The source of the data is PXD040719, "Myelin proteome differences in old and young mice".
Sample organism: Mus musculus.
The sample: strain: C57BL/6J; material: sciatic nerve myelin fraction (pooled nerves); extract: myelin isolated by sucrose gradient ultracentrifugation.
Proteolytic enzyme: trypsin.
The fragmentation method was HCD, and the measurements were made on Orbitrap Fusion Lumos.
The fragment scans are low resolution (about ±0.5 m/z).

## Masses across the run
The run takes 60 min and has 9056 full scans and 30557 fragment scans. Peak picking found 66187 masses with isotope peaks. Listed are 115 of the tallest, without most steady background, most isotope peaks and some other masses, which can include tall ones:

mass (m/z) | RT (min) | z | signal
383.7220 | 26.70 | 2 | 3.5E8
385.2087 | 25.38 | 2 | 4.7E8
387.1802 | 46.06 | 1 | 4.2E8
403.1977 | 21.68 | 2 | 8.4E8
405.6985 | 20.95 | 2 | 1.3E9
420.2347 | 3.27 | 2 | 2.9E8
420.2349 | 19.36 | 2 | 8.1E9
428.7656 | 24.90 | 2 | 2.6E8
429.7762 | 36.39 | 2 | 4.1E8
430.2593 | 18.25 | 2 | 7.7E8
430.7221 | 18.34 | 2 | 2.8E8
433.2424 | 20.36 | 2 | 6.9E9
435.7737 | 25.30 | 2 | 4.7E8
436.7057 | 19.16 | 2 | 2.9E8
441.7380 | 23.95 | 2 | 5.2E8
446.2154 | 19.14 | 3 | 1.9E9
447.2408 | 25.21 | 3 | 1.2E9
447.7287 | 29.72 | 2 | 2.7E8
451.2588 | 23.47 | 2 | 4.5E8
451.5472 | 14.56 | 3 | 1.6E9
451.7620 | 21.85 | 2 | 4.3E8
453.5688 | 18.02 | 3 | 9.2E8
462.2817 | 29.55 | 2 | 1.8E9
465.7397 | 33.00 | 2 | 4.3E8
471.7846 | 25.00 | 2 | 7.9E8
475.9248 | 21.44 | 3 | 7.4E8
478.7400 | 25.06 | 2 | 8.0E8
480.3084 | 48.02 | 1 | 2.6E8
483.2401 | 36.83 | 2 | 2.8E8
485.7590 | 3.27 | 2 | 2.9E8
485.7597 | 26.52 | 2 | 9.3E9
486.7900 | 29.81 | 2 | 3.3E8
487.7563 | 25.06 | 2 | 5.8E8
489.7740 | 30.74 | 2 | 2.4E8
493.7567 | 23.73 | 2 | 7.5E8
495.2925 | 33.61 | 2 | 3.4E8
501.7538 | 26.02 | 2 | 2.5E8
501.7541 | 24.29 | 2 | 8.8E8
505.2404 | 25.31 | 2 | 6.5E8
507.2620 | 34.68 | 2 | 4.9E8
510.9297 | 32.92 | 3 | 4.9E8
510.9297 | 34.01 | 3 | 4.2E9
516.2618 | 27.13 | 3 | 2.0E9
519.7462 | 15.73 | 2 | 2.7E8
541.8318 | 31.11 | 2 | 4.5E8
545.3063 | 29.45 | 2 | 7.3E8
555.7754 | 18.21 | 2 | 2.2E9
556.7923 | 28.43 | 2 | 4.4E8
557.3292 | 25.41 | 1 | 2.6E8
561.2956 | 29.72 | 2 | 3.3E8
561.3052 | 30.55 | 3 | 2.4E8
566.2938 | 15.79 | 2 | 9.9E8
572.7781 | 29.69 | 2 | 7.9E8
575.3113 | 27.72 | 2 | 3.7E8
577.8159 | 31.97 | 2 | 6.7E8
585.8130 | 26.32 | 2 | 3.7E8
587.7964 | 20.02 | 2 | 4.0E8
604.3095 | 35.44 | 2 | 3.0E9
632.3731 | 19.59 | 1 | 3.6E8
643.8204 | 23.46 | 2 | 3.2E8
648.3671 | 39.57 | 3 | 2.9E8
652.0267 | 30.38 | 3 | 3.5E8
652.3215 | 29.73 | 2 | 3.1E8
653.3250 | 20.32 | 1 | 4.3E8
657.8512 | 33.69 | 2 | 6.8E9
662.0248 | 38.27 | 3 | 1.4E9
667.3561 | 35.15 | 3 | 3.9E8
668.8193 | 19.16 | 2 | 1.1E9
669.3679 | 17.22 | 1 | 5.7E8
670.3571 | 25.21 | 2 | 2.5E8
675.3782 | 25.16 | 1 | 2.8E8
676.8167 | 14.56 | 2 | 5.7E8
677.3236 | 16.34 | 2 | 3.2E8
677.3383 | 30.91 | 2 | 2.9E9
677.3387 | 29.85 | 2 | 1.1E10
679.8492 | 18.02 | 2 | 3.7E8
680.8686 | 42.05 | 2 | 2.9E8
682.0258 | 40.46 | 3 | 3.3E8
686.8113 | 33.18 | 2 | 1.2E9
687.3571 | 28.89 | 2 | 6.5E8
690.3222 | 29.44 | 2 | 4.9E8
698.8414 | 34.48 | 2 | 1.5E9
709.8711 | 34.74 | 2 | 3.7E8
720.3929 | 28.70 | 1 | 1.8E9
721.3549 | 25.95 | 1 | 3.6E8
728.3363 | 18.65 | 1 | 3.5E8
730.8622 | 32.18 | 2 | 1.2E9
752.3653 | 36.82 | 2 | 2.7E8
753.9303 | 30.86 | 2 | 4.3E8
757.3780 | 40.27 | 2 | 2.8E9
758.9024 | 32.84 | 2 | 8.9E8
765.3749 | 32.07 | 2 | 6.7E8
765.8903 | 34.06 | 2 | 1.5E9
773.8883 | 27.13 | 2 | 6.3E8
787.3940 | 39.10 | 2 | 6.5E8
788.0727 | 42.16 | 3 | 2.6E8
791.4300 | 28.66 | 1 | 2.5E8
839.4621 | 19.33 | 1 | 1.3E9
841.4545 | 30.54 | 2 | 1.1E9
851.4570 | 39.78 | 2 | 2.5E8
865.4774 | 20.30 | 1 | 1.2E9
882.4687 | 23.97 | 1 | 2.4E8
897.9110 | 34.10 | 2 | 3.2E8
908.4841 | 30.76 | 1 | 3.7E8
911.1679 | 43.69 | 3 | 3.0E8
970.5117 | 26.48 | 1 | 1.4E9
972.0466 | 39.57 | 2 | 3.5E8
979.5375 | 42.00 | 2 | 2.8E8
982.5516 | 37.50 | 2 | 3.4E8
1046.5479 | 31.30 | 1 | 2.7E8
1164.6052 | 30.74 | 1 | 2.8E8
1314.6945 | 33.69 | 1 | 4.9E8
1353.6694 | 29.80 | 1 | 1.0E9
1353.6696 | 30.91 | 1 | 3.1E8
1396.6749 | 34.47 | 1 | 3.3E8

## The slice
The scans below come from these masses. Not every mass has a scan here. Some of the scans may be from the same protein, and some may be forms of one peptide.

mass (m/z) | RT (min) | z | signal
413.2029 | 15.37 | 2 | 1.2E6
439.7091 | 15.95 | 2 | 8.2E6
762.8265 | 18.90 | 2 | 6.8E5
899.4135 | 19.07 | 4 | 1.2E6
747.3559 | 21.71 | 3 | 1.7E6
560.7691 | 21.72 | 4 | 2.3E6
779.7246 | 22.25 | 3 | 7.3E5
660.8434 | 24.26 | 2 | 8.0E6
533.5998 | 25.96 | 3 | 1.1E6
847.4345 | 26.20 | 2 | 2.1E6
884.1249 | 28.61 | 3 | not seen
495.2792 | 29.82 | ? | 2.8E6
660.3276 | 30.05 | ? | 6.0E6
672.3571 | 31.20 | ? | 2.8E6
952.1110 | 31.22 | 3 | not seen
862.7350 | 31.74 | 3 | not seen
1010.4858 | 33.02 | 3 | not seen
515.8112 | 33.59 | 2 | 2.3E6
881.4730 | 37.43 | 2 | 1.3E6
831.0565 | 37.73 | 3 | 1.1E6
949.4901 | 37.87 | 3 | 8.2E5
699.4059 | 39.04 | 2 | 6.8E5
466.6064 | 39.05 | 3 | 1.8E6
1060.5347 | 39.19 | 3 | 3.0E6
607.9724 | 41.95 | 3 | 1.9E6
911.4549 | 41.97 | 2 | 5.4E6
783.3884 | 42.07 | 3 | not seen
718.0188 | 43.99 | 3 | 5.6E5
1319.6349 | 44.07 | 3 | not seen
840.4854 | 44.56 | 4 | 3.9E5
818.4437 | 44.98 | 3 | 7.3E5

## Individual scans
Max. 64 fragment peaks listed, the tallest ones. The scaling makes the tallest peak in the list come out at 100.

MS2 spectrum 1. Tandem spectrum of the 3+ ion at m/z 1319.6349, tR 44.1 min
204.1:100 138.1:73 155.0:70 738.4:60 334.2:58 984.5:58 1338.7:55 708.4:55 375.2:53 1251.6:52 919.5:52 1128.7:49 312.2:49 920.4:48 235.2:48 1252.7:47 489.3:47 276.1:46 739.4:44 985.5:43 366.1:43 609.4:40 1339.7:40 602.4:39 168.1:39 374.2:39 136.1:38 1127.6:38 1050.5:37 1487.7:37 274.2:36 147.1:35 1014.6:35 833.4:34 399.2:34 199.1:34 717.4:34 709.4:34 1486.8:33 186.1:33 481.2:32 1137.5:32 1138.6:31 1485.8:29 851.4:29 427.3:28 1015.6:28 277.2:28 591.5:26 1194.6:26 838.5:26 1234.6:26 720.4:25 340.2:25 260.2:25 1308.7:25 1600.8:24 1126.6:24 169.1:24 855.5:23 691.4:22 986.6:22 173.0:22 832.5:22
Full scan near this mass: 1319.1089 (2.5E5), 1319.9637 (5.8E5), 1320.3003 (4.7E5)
Ion assignments: 147.1 = y1 +K; 260.2 = y2 +L; 374.2 = y3 +N; 489.3 = y4 +D; 602.4 = y5 +L; 717.4 = y6 +D; 832.5 = y7 +D; 919.5 = y8 +S; 1050.5 = y9 +M; 1137.5 = y10 +S; 1251.6 = y11 +N; 1338.7 = y12 +S; 1485.8 = y13 +F; 1600.8 = y14 +D; 235.2 = b2 +SF; 334.2 = b3 +V; 481.2 = b4 +F; 609.4 = b5 +Q; 708.4 = b6 +V; 855.5 = b7 +F; 984.5 = b8 +E; 1194.6 = b10 +PL; 1234.6 = y11-NH3; 591.5 = b5-H2O; 691.4 = b6-NH3; 838.5 = b7-NH3; 136.1 = Imm-Y; 709.4 = b6 M+1; 985.5 = b8 M+1; 1252.7 = y11 M+1; 1339.7 = y12 M+1
Best candidate: SFVFQVFEPLESPVDLYILMDFSNSMSDDLDNLK as its M+2 isotope
Reliability: 0.99
Next best: nothing close
From: Integrin beta-4 (Itgb4, A2A863)

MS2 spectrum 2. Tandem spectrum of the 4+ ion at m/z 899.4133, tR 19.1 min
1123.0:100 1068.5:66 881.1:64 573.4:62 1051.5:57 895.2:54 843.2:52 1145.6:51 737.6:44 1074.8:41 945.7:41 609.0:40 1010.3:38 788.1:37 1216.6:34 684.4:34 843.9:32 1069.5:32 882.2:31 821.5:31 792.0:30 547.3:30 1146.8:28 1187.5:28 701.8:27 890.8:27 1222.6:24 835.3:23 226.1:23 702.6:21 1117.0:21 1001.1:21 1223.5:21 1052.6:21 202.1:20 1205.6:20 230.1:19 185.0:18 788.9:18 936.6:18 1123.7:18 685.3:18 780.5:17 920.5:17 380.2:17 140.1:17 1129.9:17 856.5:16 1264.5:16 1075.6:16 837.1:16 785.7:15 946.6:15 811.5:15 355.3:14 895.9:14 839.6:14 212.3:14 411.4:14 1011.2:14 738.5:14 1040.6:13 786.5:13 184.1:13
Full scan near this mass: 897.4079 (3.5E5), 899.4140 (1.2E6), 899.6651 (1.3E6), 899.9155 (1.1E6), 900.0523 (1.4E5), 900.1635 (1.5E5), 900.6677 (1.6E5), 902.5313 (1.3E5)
Ion assignments: 547.3 = y5; 684.4 = y6 +H; 821.5 = y7 +H; 411.4 = y7++; 920.5 = y8 +V; 1145.6 = y10 +PQ; 573.4 = y10++; 1216.6 = y11 +A; 609.0 = y11++; 737.6 = y14++ +AGE; 788.1 = y15++ +T; 881.1 = y17++ +GE; 945.7 = y18++ +E; 1010.3 = y19++ +E; 1074.8 = y20++ +E; 1187.5 = y22++ +PQ; 792.0 = y22+++; 843.2 = y24+++ +PG; 1123.0 = y31+++; 230.1 = b2 +QT; 355.3 = b6++; 1068.5 = b9 +TEE; 1222.6 = b11 +PG; 936.6 = y18-H2O++; 1001.1 = y19-H2O++; 1051.5 = b9-NH3; 1205.6 = b11-NH3; 202.1 = a2; 1040.6 = b29+++ or a9; 895.2 = parent-H2O++++; 685.3 = y6 M+1; 1052.6 = b9-NH3 M+1; 1069.5 = b9 M+1; 1146.8 = y10 M+1; 1223.5 = b11 M+1
Best candidate: QTPERPTEEPGPQEEEGETAGEAPQVHHAATER
Reliability: 0.99
Next best: nothing close
From: Spectrin beta chain, erythrocytic (Sptb, P15508)

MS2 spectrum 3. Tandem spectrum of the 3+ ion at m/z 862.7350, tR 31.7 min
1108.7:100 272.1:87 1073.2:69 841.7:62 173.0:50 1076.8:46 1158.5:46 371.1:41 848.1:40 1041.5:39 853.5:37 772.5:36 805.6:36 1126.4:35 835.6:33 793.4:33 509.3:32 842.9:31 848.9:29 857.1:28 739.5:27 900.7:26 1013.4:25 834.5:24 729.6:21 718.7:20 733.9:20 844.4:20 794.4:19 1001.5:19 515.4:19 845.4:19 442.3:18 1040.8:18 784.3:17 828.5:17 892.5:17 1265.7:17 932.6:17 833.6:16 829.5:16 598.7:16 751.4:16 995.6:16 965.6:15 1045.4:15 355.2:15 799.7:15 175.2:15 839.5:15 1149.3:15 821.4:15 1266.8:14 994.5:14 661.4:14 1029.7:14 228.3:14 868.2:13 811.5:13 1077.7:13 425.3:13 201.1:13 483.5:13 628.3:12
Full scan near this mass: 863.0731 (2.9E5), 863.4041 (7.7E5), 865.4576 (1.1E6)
Ion assignments: 175.2 = y1 +R; 793.4 = y6; 892.5 = y7 +V; 515.4 = y8++ +H; 1158.5 = y9 +E; 661.4 = y10++ +Y; 811.5 = y13++ +GQD; 868.2 = y14++ +L; 932.6 = y15++ +E; 1073.2 = y18++ +GSH; 1108.7 = y19++ +A; 739.5 = y19+++; 772.5 = y20+++ +V; 805.6 = y21+++ +V; 173.0 = b1 +[+43.0058]-E; 272.1 = b2 +V; 371.1 = b3 +V; 442.3 = b4 +A; 965.6 = b9; 483.5 = b9++; 848.1 = b15++; 857.1 = parent-H2O+++; 794.4 = y6 M+1
Best candidate: [+43.0058]-EVVAGSHELGQDYEHVTM[+15.9949]LQER
Reliability: 0.90
Next best: nothing close
From: Spectrin beta chain, non-erythrocytic 1 (Sptbn1, Q62261)

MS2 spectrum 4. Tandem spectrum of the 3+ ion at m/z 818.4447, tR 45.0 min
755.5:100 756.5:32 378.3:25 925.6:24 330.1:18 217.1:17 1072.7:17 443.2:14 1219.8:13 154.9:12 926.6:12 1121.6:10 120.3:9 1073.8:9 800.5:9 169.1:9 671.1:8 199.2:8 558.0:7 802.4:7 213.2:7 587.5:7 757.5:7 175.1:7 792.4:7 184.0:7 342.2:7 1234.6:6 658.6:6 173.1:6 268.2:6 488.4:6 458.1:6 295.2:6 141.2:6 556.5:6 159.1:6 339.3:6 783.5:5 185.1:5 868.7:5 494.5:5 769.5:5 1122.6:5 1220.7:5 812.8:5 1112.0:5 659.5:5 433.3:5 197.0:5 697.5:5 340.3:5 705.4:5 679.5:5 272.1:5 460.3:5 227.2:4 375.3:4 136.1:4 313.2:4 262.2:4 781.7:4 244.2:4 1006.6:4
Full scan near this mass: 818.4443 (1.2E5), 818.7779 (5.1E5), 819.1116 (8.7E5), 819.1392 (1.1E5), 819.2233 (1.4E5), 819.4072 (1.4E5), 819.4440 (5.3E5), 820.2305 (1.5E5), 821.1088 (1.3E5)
Ion assignments: 175.1 = y1 +R; 262.2 = y2 +S; 375.3 = y3 +L; 488.4 = y4 +L; 587.5 = y5 +V; 755.5 = y7 +PA; 378.3 = y7++; 868.7 = y8 +I; 925.6 = y9 +G; 1072.7 = y10 +F; 1219.8 = y11 +F; 217.1 = b2 +SE; 330.1 = b3 +L; 443.2 = b4 +I; 556.5 = b5 +L; 802.4 = b7 +DM; 1006.6 = b9 +FG; 1121.6 = b10 +D; 1234.6 = b11 +I; 244.2 = y2-H2O; 199.2 = b2-H2O; 120.3 = Imm-F; 756.5 = y7 M+1; 926.6 = y9 M+1; 1073.8 = y10 M+1; 1122.6 = b10 M+1; 1220.7 = y11 M+1
Best candidate: SELILDMFGDIFFGIPAVLLSR
Reliability: 0.99
Next best: nothing close
From: Carboxylesterase 1C (Ces1c, P23953)

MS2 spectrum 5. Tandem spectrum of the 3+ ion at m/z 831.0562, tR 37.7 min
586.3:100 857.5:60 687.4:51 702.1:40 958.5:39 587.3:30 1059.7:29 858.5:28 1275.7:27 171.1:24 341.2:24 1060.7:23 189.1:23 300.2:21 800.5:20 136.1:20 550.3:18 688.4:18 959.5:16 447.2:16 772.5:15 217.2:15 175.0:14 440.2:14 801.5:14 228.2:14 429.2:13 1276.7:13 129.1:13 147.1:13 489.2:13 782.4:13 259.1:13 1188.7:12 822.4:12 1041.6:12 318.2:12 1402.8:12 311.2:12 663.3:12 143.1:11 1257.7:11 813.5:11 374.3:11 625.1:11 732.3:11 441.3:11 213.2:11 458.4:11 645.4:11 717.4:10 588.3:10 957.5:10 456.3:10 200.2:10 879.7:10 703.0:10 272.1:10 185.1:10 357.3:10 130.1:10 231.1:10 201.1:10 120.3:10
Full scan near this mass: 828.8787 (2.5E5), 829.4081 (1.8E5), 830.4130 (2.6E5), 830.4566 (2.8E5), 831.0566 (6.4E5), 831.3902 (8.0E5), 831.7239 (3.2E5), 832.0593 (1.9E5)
Ion assignments: 147.1 = y1 +K; 374.3 = y3 +QV; 489.2 = y4 +D; 586.3 = y5 +P; 687.4 = y6 +T; 800.5 = y7 +L; 857.5 = y8 +G; 958.5 = y9 +T; 1059.7 = y10 +T; 1188.7 = y11 +E; 1275.7 = y12 +S; 189.1 = b2 +ST; 318.2 = b3 +E; 447.2 = b4 +E; 550.3 = b5 +C; 663.3 = b6 +L; 228.2 = y2-H2O; 1041.6 = y10-H2O; 171.1 = b2-H2O; 300.2 = b3-H2O; 429.2 = b4-H2O; 645.4 = b6-H2O; 732.3 = b7-H2O; 136.1 = Imm-Y; 587.3 = y5 M+1; 688.4 = y6 M+1; 858.5 = y8 M+1; 959.5 = y9 M+1; 1060.7 = y10 M+1; 1276.7 = y12 M+1
Best candidate: STEECLSYFGVSETTGLTPDQVK
Reliability: 0.99
Next best: nothing close
From: Sarcoplasmic/endoplasmic reticulum calcium ATPase 1 (Atp2a1, Q8R429)

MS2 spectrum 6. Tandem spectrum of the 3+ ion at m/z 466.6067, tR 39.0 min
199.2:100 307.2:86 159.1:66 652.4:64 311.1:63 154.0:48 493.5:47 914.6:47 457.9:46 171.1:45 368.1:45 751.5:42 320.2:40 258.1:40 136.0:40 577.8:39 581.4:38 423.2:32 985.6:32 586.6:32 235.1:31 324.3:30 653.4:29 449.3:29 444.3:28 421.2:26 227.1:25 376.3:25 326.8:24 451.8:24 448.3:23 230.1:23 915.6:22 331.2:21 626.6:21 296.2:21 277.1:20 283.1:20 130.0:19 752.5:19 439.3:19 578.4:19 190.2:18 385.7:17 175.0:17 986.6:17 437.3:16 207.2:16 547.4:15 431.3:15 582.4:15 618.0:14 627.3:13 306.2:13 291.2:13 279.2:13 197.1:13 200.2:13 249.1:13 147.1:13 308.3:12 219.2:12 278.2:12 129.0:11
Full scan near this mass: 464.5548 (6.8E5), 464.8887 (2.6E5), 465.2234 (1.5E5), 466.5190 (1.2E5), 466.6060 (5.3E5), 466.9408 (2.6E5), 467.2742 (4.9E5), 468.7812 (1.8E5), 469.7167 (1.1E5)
Ion assignments: 175.0 = y1 +R; 331.2 = y3 +GV; 444.3 = y4 +L; 581.4 = y5 +H; 291.2 = y5++; 652.4 = y6 +A; 326.8 = y6++; 751.5 = y7 +V; 376.3 = y7++; 914.6 = y8 +Y; 457.9 = y8++; 985.6 = y9 +A; 493.5 = y9++; 586.6 = y10++ +W; 227.1 = b2 +LL; 199.2 = a2; 136.0 = Imm-Y; 159.1 = Imm-W; 582.4 = y5 M+1; 653.4 = y6 M+1; 752.5 = y7 M+1; 915.6 = y8 M+1; 986.6 = y9 M+1
Best candidate: LLWAYVAHLGVR
Reliability: 0.99
Next best: nothing close
From: Gap junction gamma-3 protein (Gjc3, Q921C1)

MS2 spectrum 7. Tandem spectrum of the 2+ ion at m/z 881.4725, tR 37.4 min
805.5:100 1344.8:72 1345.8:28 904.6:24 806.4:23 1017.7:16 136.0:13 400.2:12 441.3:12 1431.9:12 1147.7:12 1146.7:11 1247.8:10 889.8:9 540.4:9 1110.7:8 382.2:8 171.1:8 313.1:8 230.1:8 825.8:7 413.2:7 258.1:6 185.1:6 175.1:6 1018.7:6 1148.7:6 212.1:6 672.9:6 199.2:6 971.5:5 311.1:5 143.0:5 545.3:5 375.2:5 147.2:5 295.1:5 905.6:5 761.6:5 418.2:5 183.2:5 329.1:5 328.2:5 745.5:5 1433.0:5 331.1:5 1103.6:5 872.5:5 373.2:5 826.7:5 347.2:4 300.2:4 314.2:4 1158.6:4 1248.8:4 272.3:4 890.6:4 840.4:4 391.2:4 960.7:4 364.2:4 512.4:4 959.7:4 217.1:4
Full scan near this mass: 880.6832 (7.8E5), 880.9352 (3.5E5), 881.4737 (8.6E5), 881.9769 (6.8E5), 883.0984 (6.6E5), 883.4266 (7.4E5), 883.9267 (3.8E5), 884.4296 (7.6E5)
Ion assignments: 175.1 = y1 +R; 375.2 = y3 +SL; 545.3 = y5 +GL; 805.5 = y7 +PY; 904.6 = y8 +V; 1017.7 = y9 +L; 1146.7 = y10 +E; 1247.8 = y11 +T; 1344.8 = y12 +P; 1431.9 = y13 +S; 143.0 = b2 +AA; 230.1 = b3 +S; 331.1 = b4 +T; 418.2 = b5 +S; 745.5 = b8 +PTE; 212.1 = b3-H2O; 313.1 = b4-H2O; 400.2 = b5-H2O; 840.4 = b9-H2O; 872.5 = parent-H2O++; 136.0 = Imm-Y; 806.4 = y7 M+1; 905.6 = y8 M+1; 1018.7 = y9 M+1; 1248.8 = y11 M+1; 1345.8 = y12 M+1; 1433.0 = y13 M+1
Best candidate: AASTSPTELVPYGLSLR
Reliability: 0.99
Next best: nothing close
From: Integrin beta-4 (Itgb4, A2A863)

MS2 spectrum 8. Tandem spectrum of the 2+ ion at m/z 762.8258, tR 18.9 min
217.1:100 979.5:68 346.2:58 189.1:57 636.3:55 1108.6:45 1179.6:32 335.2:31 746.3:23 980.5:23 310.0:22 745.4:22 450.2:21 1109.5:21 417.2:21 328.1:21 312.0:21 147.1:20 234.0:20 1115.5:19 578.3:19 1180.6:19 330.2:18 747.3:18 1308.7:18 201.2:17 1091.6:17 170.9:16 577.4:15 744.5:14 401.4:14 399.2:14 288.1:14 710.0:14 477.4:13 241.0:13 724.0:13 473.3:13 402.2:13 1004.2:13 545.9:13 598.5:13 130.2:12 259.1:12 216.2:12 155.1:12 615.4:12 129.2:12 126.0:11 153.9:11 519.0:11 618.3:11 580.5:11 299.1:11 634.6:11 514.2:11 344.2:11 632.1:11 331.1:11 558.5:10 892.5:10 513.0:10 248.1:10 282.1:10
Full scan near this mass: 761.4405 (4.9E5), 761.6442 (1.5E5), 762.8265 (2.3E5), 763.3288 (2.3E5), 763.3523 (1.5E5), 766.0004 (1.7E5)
Ion assignments: 147.1 = y1 +K; 335.2 = y3 +TS; 450.2 = y4 +D; 636.3 = y5 +W; 892.5 = y7 +QQ; 979.5 = y8 +S; 1108.6 = y9 +E; 1179.6 = y10 +A; 1308.7 = y11 +E; 217.1 = b2 +SE; 346.2 = b3 +E; 417.2 = b4 +A; 129.2 = y1-H2O; 130.2 = y1-NH3; 216.2 = y2-H2O; 618.3 = y5-H2O; 328.1 = b3-H2O; 399.2 = b4-H2O; 189.1 = a2; 980.5 = y8 M+1; 1109.5 = y9 M+1; 1180.6 = y10 M+1
Best candidate: SEEAESQQWDTSK
Reliability: 0.99
Next best: nothing close
From: Spectrin beta chain, non-erythrocytic 1 (Sptbn1, Q62261)

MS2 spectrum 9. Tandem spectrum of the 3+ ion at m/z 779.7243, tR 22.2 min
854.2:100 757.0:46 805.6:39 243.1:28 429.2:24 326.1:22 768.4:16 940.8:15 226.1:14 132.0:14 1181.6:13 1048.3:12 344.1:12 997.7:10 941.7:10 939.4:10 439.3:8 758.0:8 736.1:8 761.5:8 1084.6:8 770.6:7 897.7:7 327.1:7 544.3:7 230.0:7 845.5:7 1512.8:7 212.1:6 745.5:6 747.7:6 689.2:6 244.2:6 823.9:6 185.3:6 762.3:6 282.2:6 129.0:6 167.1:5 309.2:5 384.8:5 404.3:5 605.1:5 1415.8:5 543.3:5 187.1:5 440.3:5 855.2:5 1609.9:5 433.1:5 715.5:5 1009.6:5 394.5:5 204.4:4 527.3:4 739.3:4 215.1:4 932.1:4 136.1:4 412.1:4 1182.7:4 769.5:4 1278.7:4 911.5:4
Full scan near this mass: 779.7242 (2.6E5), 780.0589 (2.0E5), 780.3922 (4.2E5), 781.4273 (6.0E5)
Ion assignments: 429.2 = y4; 543.3 = y5 +N; 768.4 = y7 +PQ; 384.8 = y7++; 1009.6 = y10 +LGA; 1181.6 = y12 +GD; 1415.8 = y14 +PH; 1512.8 = y15 +P; 757.0 = y15++; 1609.9 = y16 +P; 805.6 = y16++; 854.2 = y17++ +P; 897.7 = y18++ +S; 940.8 = y19++ +S; 997.7 = y20++ +L; 1048.3 = y21++ +T; 243.1 = b2 +NQ; 344.1 = b3 +T; 544.3 = b5 +LS; 412.1 = y4-NH3; 932.1 = y19-H2O++; 226.1 = b2-NH3; 326.1 = b3-H2O; 439.3 = b4-H2O; 527.3 = b5-NH3; 736.1 = y22-NH3+++ or y22-H2O+++; 769.5 = y7 M+1; 1182.7 = y12 M+1
Best candidate: NQTLSSPPPPHGDLGAPQNPNAK
Reliability: 0.99
Next best: nothing close
From: Integrin beta-4 (Itgb4, A2A863)

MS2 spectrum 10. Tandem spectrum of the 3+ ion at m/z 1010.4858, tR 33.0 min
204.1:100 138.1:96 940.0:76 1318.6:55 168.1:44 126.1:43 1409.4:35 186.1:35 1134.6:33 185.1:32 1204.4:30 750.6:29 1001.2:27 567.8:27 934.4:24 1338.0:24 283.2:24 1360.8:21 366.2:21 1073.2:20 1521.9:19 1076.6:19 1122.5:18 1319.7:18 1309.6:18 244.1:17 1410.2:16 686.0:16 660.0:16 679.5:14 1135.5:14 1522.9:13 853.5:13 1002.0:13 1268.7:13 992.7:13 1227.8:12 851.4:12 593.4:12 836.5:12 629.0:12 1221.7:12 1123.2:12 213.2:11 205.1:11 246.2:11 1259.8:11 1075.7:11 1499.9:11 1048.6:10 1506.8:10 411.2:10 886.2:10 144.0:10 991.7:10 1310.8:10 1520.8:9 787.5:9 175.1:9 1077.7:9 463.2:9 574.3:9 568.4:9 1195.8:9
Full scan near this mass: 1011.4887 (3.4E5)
Ion assignments: 175.1 = y1 +R; 679.5 = y6; 851.4 = y8 +GD; 1134.6 = y11 +PGE; 567.8 = y11++; 1221.7 = y12 +S; 1318.6 = y13 +P; 660.0 = y13++; 991.7 = y19++; 1073.2 = y20++ +Y; 1122.5 = y21++ +V; 1360.8 = y25++; 1409.4 = y26++ +P; 213.2 = b2 +VL; 1048.6 = b9; 185.1 = a2; 574.3 = y5-H2O or b10++; 1204.4 = y22++ or y12-NH3; 1135.5 = y11 M+1; 1319.7 = y13 M+1
Best candidate: VLPGQQYVYVLHANEPSPGEGDSNCVTR
Reliability: 0.90
Next best: nothing close
From: Ceruloplasmin (Cp, Q61147)

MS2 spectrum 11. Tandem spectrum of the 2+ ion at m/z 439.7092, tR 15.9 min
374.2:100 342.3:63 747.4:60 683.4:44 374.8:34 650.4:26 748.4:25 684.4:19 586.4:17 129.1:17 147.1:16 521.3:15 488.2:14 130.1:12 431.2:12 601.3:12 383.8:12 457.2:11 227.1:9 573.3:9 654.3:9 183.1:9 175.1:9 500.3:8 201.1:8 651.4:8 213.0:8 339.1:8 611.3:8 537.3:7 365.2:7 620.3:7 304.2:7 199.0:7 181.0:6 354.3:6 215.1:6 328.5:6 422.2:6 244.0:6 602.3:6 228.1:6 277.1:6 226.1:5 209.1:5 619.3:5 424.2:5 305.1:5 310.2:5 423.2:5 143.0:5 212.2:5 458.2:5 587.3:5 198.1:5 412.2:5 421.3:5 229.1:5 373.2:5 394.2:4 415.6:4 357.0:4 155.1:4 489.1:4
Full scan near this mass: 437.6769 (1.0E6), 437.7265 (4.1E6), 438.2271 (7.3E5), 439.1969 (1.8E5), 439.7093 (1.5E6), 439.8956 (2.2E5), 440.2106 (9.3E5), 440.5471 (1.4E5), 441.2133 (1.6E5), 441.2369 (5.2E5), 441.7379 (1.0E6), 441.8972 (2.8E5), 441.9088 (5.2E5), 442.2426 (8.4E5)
Ion assignments: 147.1 = y1 +K; 374.2 = y3 +NI; 521.3 = y4 +M[+15.9949]; 650.4 = y5 +E; 747.4 = y6 +P; 619.3 = b5; 129.1 = y1-H2O; 201.1 = a2; 651.4 = y5 M+1; 748.4 = y6 M+1
Best candidate: MPEM[+15.9949]NIK
Reliability: 0.90
Next best: nothing close
From: AHNAK nucleoprotein (Ahnak, E9Q616)

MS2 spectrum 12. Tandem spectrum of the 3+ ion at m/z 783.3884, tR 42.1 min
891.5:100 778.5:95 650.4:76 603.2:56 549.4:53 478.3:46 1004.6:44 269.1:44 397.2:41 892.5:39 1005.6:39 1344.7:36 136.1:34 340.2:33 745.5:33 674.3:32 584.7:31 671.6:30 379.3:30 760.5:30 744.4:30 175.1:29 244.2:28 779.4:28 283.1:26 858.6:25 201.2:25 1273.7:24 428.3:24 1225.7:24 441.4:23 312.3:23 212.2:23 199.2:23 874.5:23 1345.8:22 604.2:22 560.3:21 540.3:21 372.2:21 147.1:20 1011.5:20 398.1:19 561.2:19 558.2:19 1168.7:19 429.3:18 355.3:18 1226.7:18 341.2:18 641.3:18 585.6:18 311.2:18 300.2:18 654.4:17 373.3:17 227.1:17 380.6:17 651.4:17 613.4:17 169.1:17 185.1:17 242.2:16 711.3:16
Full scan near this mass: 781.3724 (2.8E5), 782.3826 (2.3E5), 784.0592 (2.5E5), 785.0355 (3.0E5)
Ion assignments: 175.1 = y1 +R; 379.3 = y3 +CT; 478.3 = y4 +V; 549.4 = y5 +A; 650.4 = y6 +T; 778.5 = y7 +Q; 891.5 = y8 +L; 1004.6 = y9 +I; 201.2 = b2 +IS; 372.2 = b4 +GN; 1011.5 = b11; 1273.7 = b13 +FD; 1344.7 = b14 +A; 760.5 = y7-H2O; 874.5 = y8-NH3; 355.3 = b4-NH3; 654.4 = b7-NH3; 651.4 = y6 M+1; 779.4 = y7 M+1; 892.5 = y8 M+1; 1345.8 = b14 M+1
Best candidate: ISGNLDAPEGGFDAILQTAVCTR
Reliability: 0.99
Next best: nothing close
From: Integrin beta-4 (Itgb4, A2A863)

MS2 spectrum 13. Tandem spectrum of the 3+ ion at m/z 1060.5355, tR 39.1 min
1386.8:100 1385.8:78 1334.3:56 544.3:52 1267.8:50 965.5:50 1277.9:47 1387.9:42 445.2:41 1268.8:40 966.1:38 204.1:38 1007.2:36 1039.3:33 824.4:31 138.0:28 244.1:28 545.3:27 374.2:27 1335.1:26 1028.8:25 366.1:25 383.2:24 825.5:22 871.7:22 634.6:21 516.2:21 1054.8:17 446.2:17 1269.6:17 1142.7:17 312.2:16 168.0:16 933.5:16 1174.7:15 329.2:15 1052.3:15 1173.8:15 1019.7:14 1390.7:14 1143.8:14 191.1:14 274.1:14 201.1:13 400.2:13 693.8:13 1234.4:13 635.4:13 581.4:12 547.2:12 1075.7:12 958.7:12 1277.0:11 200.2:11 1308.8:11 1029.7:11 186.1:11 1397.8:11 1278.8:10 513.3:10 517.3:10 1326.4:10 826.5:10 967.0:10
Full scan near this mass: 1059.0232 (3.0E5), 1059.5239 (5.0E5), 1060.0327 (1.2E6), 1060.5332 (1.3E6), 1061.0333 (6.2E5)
Ion assignments: 871.7 = y9; 958.7 = y10 +S; 1267.8 = y13 +PPD; 634.6 = y13++; 1234.4 = y23++; 1277.9 = y24++ +S; 1334.3 = y25++ +L; 1390.7 = y26++ +I; 200.2 = b2 +QA; 329.2 = b3 +E; 400.2 = b4 +A; 513.3 = b5 +I; 1039.3 = y20-H2O++; 312.2 = b3-NH3; 383.2 = b4-NH3; 1268.8 = y13 M+1
Best candidate: QAEAILSN[+0.9840]QEYTLAHLEPPDSLAAAEAGIR
Reliability: 0.30
Next best: QAEAILSNQ[+0.9840]EYTLAHLEPPDSLAAAEAGIR - 0.05; something unlisted - 0.65
From: Spectrin beta chain, erythrocytic (Sptb, P15508), if the peptide is right

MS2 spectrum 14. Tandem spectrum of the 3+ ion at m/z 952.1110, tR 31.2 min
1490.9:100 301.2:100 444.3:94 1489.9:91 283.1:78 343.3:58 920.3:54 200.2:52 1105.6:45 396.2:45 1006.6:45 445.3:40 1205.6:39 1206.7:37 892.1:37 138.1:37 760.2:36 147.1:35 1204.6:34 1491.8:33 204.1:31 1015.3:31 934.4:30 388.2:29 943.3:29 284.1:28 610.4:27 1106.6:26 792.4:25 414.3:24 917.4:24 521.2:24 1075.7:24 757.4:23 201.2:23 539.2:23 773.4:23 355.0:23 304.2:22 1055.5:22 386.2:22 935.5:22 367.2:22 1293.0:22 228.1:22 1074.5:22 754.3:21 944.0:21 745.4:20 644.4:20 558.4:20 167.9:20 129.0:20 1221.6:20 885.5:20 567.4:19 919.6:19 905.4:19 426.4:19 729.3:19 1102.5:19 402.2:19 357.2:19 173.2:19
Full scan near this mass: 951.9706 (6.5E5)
Ion assignments: 147.1 = y1 +K; 444.3 = y4 +PAE; 644.4 = y6 +SL; 773.4 = y7 +Q[+0.9840]; 1075.7 = y11; 1204.6 = y12 +E; 228.1 = b2 +KV; 357.2 = b3 +E; 757.4 = b7; 1074.5 = b10 +TSE; 1105.6 = b21++; 129.0 = y1-H2O; 426.4 = y4-H2O; 200.2 = a2; 917.4 = a9; 1205.6 = b11 or b23++
Best candidate: KVEETVATSEMDESLECAGAQ[+0.9840]SLPAEK as its M+1 isotope
Reliability: 0.45
Next best: KVEETVATSEMDESLECAGAQSLPAEK as its M+2 isotope - 0.45
From: A-kinase anchor protein 12 (Akap12, Q9WTQ5)

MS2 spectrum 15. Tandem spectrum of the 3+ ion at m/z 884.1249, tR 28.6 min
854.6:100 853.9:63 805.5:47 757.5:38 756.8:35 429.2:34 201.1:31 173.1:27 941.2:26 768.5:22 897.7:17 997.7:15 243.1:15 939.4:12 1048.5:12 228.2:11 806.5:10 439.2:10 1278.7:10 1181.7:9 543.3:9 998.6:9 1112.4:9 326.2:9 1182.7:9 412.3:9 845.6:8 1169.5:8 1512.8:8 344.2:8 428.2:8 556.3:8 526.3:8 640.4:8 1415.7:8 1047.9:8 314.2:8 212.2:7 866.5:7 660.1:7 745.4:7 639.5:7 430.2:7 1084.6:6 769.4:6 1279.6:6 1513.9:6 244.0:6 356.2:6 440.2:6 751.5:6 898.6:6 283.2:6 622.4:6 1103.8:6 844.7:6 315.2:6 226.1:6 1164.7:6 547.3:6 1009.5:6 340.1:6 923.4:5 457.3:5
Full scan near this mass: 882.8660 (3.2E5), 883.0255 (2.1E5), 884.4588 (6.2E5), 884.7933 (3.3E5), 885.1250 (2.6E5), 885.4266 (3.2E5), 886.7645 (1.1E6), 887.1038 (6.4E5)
Compared with scan 9, the neutral mass is about 313.20 Da heavier. Shared peaks include scan 9's y12, y14, y15, y15++, y16++, y17++, y19++ and y20++. Moved by the same mass: scan 9's b2 to 556.3 (b5 here).
Ion assignments: 429.2 = y4; 543.3 = y5 +N; 768.5 = y7 +PQ; 1009.5 = y10 +LGA; 1181.7 = y12 +GD; 660.1 = y13++ +H; 1415.7 = y14 +P; 1512.8 = y15 +P; 756.8 = y15++; 805.5 = y16++ +P; 853.9 = y17++ +P; 941.2 = y19++ +SS; 997.7 = y20++ +L; 1112.4 = y22++ +QT; 1169.5 = y23++ +N; 201.1 = b2 +SL; 428.2 = b4 +IN; 556.3 = b5 +Q; 412.3 = y4-NH3; 526.3 = y5-NH3; 751.5 = y7-NH3; 1164.7 = y12-NH3; 639.5 = b6-H2O; 640.4 = b6-NH3; 173.1 = a2; 897.7 = y18++ or b18-H2O++; 430.2 = y4 M+1; 769.4 = y7 M+1; 1513.9 = y15 M+1
Best candidate: SLINQTLSSPPPPHGDLGAPQNPNAK
Reliability: 0.99
Next best: nothing close
From: Integrin beta-4 (Itgb4, A2A863)

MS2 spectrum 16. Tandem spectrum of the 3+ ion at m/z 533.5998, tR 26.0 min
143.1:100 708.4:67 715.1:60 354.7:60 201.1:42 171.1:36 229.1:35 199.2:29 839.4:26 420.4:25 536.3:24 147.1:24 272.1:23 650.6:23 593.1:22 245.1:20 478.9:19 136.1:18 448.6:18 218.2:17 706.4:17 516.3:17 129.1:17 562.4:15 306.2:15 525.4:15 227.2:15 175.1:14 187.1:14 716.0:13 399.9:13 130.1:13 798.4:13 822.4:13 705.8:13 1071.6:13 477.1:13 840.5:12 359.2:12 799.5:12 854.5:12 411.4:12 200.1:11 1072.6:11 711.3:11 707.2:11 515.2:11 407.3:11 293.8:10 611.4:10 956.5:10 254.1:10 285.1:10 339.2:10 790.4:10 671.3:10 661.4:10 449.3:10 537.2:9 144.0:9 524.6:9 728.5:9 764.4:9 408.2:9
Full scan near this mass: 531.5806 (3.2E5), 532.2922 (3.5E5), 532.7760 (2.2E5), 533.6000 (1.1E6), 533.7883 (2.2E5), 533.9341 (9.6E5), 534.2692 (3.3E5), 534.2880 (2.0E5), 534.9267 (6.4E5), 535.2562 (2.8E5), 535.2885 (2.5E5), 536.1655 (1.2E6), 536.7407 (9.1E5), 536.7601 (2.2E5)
Ion assignments: 147.1 = y1 +K; 218.2 = y2 +A; 562.4 = y5 +CQL; 661.4 = y6 +V; 798.4 = y7 +H; 399.9 = y7++; 956.5 = y9 +GT; 478.9 = y9++; 1071.6 = y10 +D; 536.3 = y10++; 593.1 = y11++ +I; 650.6 = y12++ +D; 715.1 = y13++ +E; 764.4 = y14++ +V; 171.1 = b2 +AV; 129.1 = y1-H2O; 201.1 = y2-NH3; 143.1 = a2; 272.1 = a3
Best candidate: AVEDIDGTHVCQLAK
Reliability: 0.99
Next best: nothing close
From: Integrin beta-4 (Itgb4, A2A863)

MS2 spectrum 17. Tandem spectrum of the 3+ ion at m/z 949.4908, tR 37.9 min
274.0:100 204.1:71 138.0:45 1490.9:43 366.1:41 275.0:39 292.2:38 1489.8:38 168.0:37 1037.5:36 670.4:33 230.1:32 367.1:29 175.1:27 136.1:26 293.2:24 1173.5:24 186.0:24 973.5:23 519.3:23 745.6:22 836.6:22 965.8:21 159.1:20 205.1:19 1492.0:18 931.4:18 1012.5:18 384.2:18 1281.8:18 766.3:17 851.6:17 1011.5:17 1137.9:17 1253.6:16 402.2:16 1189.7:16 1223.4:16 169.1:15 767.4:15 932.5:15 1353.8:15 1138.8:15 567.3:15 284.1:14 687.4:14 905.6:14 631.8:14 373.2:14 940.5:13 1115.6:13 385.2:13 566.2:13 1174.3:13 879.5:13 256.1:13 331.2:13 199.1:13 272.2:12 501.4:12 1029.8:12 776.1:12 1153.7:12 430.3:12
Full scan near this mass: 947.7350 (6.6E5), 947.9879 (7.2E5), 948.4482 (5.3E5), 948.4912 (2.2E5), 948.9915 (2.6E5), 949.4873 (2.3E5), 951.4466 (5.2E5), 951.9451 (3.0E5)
Ion assignments: 175.1 = y1 +R; 430.3 = y4 +AAL; 567.3 = y5 +H; 284.1 = y5++; 1490.9 = y14; 965.8 = y19++; 687.4 = y20+++ +E; 1137.9 = y22++ +SE; 1173.5 = y23++ +A; 1223.4 = y24++ +V; 230.1 = b2 +TQ; 331.2 = b3 +T; 402.2 = b4 +A; 501.4 = b5 +V; 879.5 = y17-H2O++; 384.2 = b4-H2O or y7++; 1492.0 = y14 M+1
Best candidate: TQTAVASEEGPATLPEAEALLAQ[+0.9840]HAALR
Reliability: 0.45
Next best: something unlisted - 0.55
From: a variant or close relative of Spectrin beta chain, non-erythrocytic 1 (Sptbn1, Q62261), if the peptide is right

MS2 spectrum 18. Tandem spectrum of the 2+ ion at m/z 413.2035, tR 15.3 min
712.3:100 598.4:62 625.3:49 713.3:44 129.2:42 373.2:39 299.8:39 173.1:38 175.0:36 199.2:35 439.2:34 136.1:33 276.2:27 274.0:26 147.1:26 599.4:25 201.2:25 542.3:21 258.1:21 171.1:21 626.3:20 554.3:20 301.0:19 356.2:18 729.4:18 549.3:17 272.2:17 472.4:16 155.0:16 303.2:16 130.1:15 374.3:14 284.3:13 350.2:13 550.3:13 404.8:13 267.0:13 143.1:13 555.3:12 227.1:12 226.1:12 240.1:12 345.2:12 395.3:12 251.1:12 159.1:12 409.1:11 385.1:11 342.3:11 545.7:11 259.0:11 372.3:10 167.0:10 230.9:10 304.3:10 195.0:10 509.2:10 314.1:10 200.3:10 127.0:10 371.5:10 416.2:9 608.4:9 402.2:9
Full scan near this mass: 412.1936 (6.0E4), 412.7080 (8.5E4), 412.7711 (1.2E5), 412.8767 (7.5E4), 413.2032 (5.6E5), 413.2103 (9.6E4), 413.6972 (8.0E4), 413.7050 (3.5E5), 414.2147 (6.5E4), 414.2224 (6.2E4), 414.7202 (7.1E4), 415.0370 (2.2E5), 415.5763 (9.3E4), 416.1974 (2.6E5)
Ion assignments: 147.1 = y1 +K; 276.2 = y2 +E; 439.2 = y3 +Y; 554.3 = y4 +D; 625.3 = y5 +A; 712.3 = y6 +S; 201.2 = b2 +LS; 272.2 = b3 +A; 129.2 = y1-H2O; 258.1 = y2-H2O; 173.1 = a2; 136.1 = Imm-Y; 626.3 = y5 M+1; 713.3 = y6 M+1
Best candidate: LSADYEK
Reliability: 0.95
Next best: nothing close
From: A-kinase anchor protein 12 (Akap12, Q9WTQ5)

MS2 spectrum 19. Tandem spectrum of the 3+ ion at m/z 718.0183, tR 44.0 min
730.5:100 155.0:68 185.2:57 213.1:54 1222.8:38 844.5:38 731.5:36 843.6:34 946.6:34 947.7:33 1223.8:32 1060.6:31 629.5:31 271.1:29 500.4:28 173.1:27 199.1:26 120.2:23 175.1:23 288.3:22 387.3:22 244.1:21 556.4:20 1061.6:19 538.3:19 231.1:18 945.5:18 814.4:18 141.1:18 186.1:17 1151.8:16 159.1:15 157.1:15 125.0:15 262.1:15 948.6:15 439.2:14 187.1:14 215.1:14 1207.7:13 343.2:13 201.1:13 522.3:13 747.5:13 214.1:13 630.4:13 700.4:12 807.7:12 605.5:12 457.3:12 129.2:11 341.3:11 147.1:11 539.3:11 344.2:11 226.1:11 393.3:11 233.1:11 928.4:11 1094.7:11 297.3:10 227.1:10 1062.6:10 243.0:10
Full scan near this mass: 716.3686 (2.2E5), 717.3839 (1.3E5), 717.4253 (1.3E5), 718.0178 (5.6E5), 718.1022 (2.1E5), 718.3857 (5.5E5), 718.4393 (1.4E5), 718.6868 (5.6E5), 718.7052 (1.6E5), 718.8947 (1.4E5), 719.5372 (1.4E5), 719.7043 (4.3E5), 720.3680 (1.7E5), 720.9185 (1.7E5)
Ion assignments: 175.1 = y1 +R; 288.3 = y2 +L; 387.3 = y3 +V; 500.4 = y4 +L; 629.5 = y5 +E; 730.5 = y6 +T; 843.6 = y7 +I; 946.6 = y8 +C; 1060.6 = y9 +N; 1207.7 = y10 +F; 244.1 = b2 +EN; 343.2 = b3 +V; 457.3 = b4 +N; 556.4 = b5 +V; 814.4 = b7 +EE; 945.5 = b8 +M; 157.1 = y1-H2O; 226.1 = b2-H2O; 439.2 = b4-H2O; 928.4 = b8-NH3; 120.2 = Imm-F; 630.4 = y5 M+1; 731.5 = y6 M+1; 1061.6 = y9 M+1
Best candidate: ENVNVEEMFNCITELVLR
Reliability: 0.99
Next best: nothing close
From: Ras-related protein Rab-35 (Rab35, Q6PHN9)

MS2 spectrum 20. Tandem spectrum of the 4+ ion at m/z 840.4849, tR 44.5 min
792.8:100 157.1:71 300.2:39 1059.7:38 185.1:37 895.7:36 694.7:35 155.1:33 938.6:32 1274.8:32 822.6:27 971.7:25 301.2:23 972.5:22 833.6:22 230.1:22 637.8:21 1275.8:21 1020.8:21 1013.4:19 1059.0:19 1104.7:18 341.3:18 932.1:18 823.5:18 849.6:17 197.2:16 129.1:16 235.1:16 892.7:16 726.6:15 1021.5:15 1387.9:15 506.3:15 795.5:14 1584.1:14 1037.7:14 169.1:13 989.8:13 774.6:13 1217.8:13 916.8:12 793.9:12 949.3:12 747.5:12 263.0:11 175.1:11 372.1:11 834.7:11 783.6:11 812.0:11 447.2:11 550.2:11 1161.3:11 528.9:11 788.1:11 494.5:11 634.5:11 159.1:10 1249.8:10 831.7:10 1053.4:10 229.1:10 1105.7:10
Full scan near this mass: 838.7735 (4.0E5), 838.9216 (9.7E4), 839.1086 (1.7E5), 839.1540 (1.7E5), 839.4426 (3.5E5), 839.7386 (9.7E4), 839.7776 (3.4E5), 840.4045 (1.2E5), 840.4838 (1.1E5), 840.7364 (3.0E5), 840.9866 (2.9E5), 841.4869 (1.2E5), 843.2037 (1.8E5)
Ion assignments: 175.1 = y1 +R; 506.3 = y4 +FIA; 634.5 = y5 +K; 747.5 = y6 +L; 989.8 = y8 +EL; 1104.7 = y9 +D; 1217.8 = y10 +L; 1274.8 = y11 +G; 1387.9 = y12 +I; 694.7 = y12++; 792.8 = y14++ +PV; 528.9 = y14+++; 892.7 = y16++ +SL; 949.3 = y17++ +I; 1013.4 = y18++ +K; 833.6 = y22+++; 895.7 = y23+++ +W; 1020.8 = y26+++ +FTQ; 1059.0 = y27+++ +D; 185.1 = b2 +AL; 300.2 = b3 +D; 447.2 = b4 +F; 229.1 = y2-NH3; 341.3 = y3-H2O; 783.6 = y14-H2O++; 157.1 = a2 or y1-H2O; 971.7 = y8-H2O or y25+++; 1584.1 = y14 or b28-H2O++; 159.1 = Imm-W; 1105.7 = y9 M+1; 1275.8 = y11 M+1
Best candidate: ALDFTQWLM[+15.9949]VLKISLPVIGLDELLKFIAR
Reliability: 0.98
Next best: nothing close
From: Sarcoplasmic/endoplasmic reticulum calcium ATPase 1 (Atp2a1, Q8R429)

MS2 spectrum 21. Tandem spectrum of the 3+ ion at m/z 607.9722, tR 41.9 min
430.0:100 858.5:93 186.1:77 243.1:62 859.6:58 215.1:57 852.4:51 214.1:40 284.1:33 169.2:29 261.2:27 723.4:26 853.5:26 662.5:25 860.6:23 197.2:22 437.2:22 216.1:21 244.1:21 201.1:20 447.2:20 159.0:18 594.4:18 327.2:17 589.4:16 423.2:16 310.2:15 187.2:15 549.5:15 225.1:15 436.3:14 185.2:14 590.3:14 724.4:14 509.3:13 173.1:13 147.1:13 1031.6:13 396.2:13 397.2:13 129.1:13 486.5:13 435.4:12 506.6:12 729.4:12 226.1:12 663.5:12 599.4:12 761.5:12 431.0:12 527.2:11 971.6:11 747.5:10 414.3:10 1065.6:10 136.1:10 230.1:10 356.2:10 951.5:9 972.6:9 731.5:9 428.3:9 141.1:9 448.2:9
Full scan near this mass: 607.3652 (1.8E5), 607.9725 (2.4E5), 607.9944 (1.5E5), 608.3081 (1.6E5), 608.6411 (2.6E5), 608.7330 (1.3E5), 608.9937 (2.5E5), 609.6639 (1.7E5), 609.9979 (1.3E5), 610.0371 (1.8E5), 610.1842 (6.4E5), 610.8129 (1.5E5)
Ion assignments: 147.1 = y1 +K; 261.2 = y2 +N; 447.2 = y3 +W; 594.4 = y4 +F; 723.4 = y5 +E; 852.4 = y6 +E; 951.5 = y7 +V; 1065.6 = y8 +N; 214.1 = b2 +NV; 327.2 = b3 +I; 414.3 = b4 +S; 436.3 = b8++; 129.1 = y1-H2O; 243.1 = y2-H2O; 197.2 = b2-NH3; 310.2 = b3-NH3; 396.2 = b4-H2O; 509.3 = b5-H2O; 186.1 = a2; 159.0 = Imm-W; 724.4 = y5 M+1; 853.5 = y6 M+1
Best candidate: NVISLTENVEEFWNK
Reliability: 0.99
Next best: nothing close
From: Integrin beta-4 (Itgb4, A2A863)

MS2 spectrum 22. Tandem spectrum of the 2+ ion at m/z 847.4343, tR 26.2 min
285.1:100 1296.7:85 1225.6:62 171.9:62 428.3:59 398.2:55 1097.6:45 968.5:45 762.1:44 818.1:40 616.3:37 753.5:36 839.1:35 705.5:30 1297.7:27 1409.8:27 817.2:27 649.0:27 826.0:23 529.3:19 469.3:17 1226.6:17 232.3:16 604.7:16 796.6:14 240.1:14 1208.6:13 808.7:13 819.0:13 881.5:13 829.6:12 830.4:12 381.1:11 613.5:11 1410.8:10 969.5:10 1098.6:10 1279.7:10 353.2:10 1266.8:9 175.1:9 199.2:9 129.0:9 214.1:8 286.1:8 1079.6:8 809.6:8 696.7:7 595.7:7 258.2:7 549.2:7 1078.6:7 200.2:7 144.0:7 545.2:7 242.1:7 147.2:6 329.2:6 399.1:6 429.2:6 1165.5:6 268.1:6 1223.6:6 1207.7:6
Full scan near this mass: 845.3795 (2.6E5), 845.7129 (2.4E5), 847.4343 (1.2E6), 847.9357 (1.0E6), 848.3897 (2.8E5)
Ion assignments: 175.1 = y1 +R; 232.3 = y2 +G; 428.3 = y4 +PV; 529.3 = y5 +T; 616.3 = y6 +S; 753.5 = y7 +H; 881.5 = y8 +Q; 968.5 = y9 +S; 1097.6 = y10 +E; 549.2 = y10++; 1225.6 = y11 +Q; 613.5 = y11++; 1296.7 = y12 +A; 649.0 = y12++; 1409.8 = y13 +L; 705.5 = y13++; 762.1 = y14++ +L; 171.9 = b1 +[+43.0058]-Q; 285.1 = b2 +L; 398.2 = b3 +L; 469.3 = b4 +A; 1078.6 = b9; 1165.5 = b10 +S; 1266.8 = b11 +T; 214.1 = y2-H2O; 1079.6 = y10-H2O; 1207.7 = y11-H2O; 1208.6 = y11-NH3; 1279.7 = y12-NH3; 268.1 = b2-NH3; 381.1 = b3-NH3; 144.0 = a1; 399.1 = b3 M+1; 429.2 = y4 M+1; 969.5 = y9 M+1; 1098.6 = y10 M+1; 1226.6 = y11 M+1; 1297.7 = y12 M+1; 1410.8 = y13 M+1
Best candidate: [+43.0058]-QLLAQESQHSTPVGR
Reliability: 0.90
Next best: nothing close
From: Gap junction gamma-3 protein (Gjc3, Q921C1)

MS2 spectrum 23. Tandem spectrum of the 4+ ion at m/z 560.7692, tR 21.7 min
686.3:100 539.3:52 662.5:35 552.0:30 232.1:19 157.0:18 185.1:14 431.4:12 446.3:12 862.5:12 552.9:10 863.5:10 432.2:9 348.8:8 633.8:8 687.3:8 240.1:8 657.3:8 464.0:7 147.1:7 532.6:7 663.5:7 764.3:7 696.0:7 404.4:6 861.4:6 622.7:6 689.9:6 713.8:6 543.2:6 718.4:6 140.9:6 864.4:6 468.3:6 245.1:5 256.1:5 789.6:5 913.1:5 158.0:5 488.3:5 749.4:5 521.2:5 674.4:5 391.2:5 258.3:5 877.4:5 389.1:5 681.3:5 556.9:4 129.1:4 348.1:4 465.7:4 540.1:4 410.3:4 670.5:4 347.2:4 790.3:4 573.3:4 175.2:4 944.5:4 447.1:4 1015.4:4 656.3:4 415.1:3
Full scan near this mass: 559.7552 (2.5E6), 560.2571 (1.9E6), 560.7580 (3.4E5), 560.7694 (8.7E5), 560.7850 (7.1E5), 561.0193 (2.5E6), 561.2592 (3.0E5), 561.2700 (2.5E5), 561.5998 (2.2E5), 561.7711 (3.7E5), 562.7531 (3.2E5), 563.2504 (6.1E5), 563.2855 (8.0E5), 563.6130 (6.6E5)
Ion assignments: 175.2 = y1 +R; 232.1 = y2 +G; 347.2 = y3 +N[+0.9840]; 446.3 = y4 +V; 633.8 = y17+++; 662.5 = y18+++ +S; 686.3 = y19+++ +A; 185.1 = b2 +SP; 256.1 = b3 +A; 157.0 = a2 or y1-H2O; 348.8 = y6++ or b7-H2O++; 447.1 = y4 M+1
Best candidate: SPASSQRPSVSDDTEHLVN[+0.9840]GR
Reliability: 0.98
Next best: nothing close
From: a variant or close relative of Integrin beta-4 (Itgb4, A2A863)

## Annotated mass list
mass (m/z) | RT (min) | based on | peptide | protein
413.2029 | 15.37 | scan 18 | LSADYEK | Akap12
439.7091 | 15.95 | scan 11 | MPEM[+15.9949]NIK | Ahnak
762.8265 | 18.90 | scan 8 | SEEAESQQWDTSK | Sptbn1
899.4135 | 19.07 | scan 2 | QTPERPTEEPGPQEEEGETAGEAPQVHHAATER | Sptb
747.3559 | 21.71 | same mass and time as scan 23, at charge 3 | SPASSQRPSVSDDTEHLVN[+0.9840]GR | a variant or close relative of Itgb4
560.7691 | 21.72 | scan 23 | SPASSQRPSVSDDTEHLVN[+0.9840]GR | a variant or close relative of Itgb4
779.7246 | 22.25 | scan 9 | NQTLSSPPPPHGDLGAPQNPNAK | Itgb4
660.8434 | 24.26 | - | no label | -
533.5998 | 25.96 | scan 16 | AVEDIDGTHVCQLAK | Itgb4
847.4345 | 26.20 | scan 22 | [+43.0058]-QLLAQESQHSTPVGR | Gjc3
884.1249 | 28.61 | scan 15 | SLINQTLSSPPPPHGDLGAPQNPNAK | Itgb4
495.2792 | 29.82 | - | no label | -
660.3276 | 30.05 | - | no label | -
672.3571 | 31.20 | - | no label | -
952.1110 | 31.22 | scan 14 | KVEETVATSEMDESLECAGAQ[+0.9840]SLPAEK as its M+1 isotope (uncertain) | Akap12
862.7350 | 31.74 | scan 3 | [+43.0058]-EVVAGSHELGQDYEHVTM[+15.9949]LQER | Sptbn1
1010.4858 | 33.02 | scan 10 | VLPGQQYVYVLHANEPSPGEGDSNCVTR | Cp
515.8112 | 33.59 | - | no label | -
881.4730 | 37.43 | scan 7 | AASTSPTELVPYGLSLR | Itgb4
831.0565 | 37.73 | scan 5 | STEECLSYFGVSETTGLTPDQVK | Atp2a1
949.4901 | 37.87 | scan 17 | TQTAVASEEGPATLPEAEALLAQ[+0.9840]HAALR (only a guess) | a variant or close relative of Sptbn1, if the peptide is right
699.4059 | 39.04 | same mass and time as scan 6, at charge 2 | LLWAYVAHLGVR | Gjc3
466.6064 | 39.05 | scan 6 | LLWAYVAHLGVR | Gjc3
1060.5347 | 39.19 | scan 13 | QAEAILSN[+0.9840]QEYTLAHLEPPDSLAAAEAGIR (only a guess) | Sptb, if the peptide is right
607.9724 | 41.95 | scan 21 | NVISLTENVEEFWNK | Itgb4
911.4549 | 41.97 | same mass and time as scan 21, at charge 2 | NVISLTENVEEFWNK | Itgb4
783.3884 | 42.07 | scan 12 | ISGNLDAPEGGFDAILQTAVCTR | Itgb4
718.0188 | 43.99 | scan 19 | ENVNVEEMFNCITELVLR | Rab35
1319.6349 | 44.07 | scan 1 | SFVFQVFEPLESPVDLYILMDFSNSMSDDLDNLK as its M+2 isotope | Itgb4
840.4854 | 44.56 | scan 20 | ALDFTQWLM[+15.9949]VLKISLPVIGLDELLKFIAR | Atp2a1
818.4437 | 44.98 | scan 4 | SELILDMFGDIFFGIPAVLLSR | Ces1c

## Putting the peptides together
- Scans 1, 7, 9, 12, 15, 16, 21 and 23: 8 peptides of Integrin beta-4 (Itgb4, A2A863) or of its close relatives.
- Scans 3 and 8: 2 peptides of Spectrin beta chain, non-erythrocytic 1 (Sptbn1, Q62261). These scans cover residues 1718-1739 and 2110-2122 of its 2363 residues. Scan 17 may belong here too.
- Scans 5 and 20: 2 peptides of Sarcoplasmic/endoplasmic reticulum calcium ATPase 1 (Atp2a1, Q8R429). These scans cover residues 8-30 and 961-989 of its 994 residues.
- Scans 6 and 22: 2 peptides of Gap junction gamma-3 protein (Gjc3, Q921C1). These scans cover residues 19-33 and 145-156 of its 269 residues.
- Scans 14 and 18: 2 peptides of A-kinase anchor protein 12 (Akap12, Q9WTQ5). These scans cover residues 349-355 and 1387-1413 of its 1684 residues.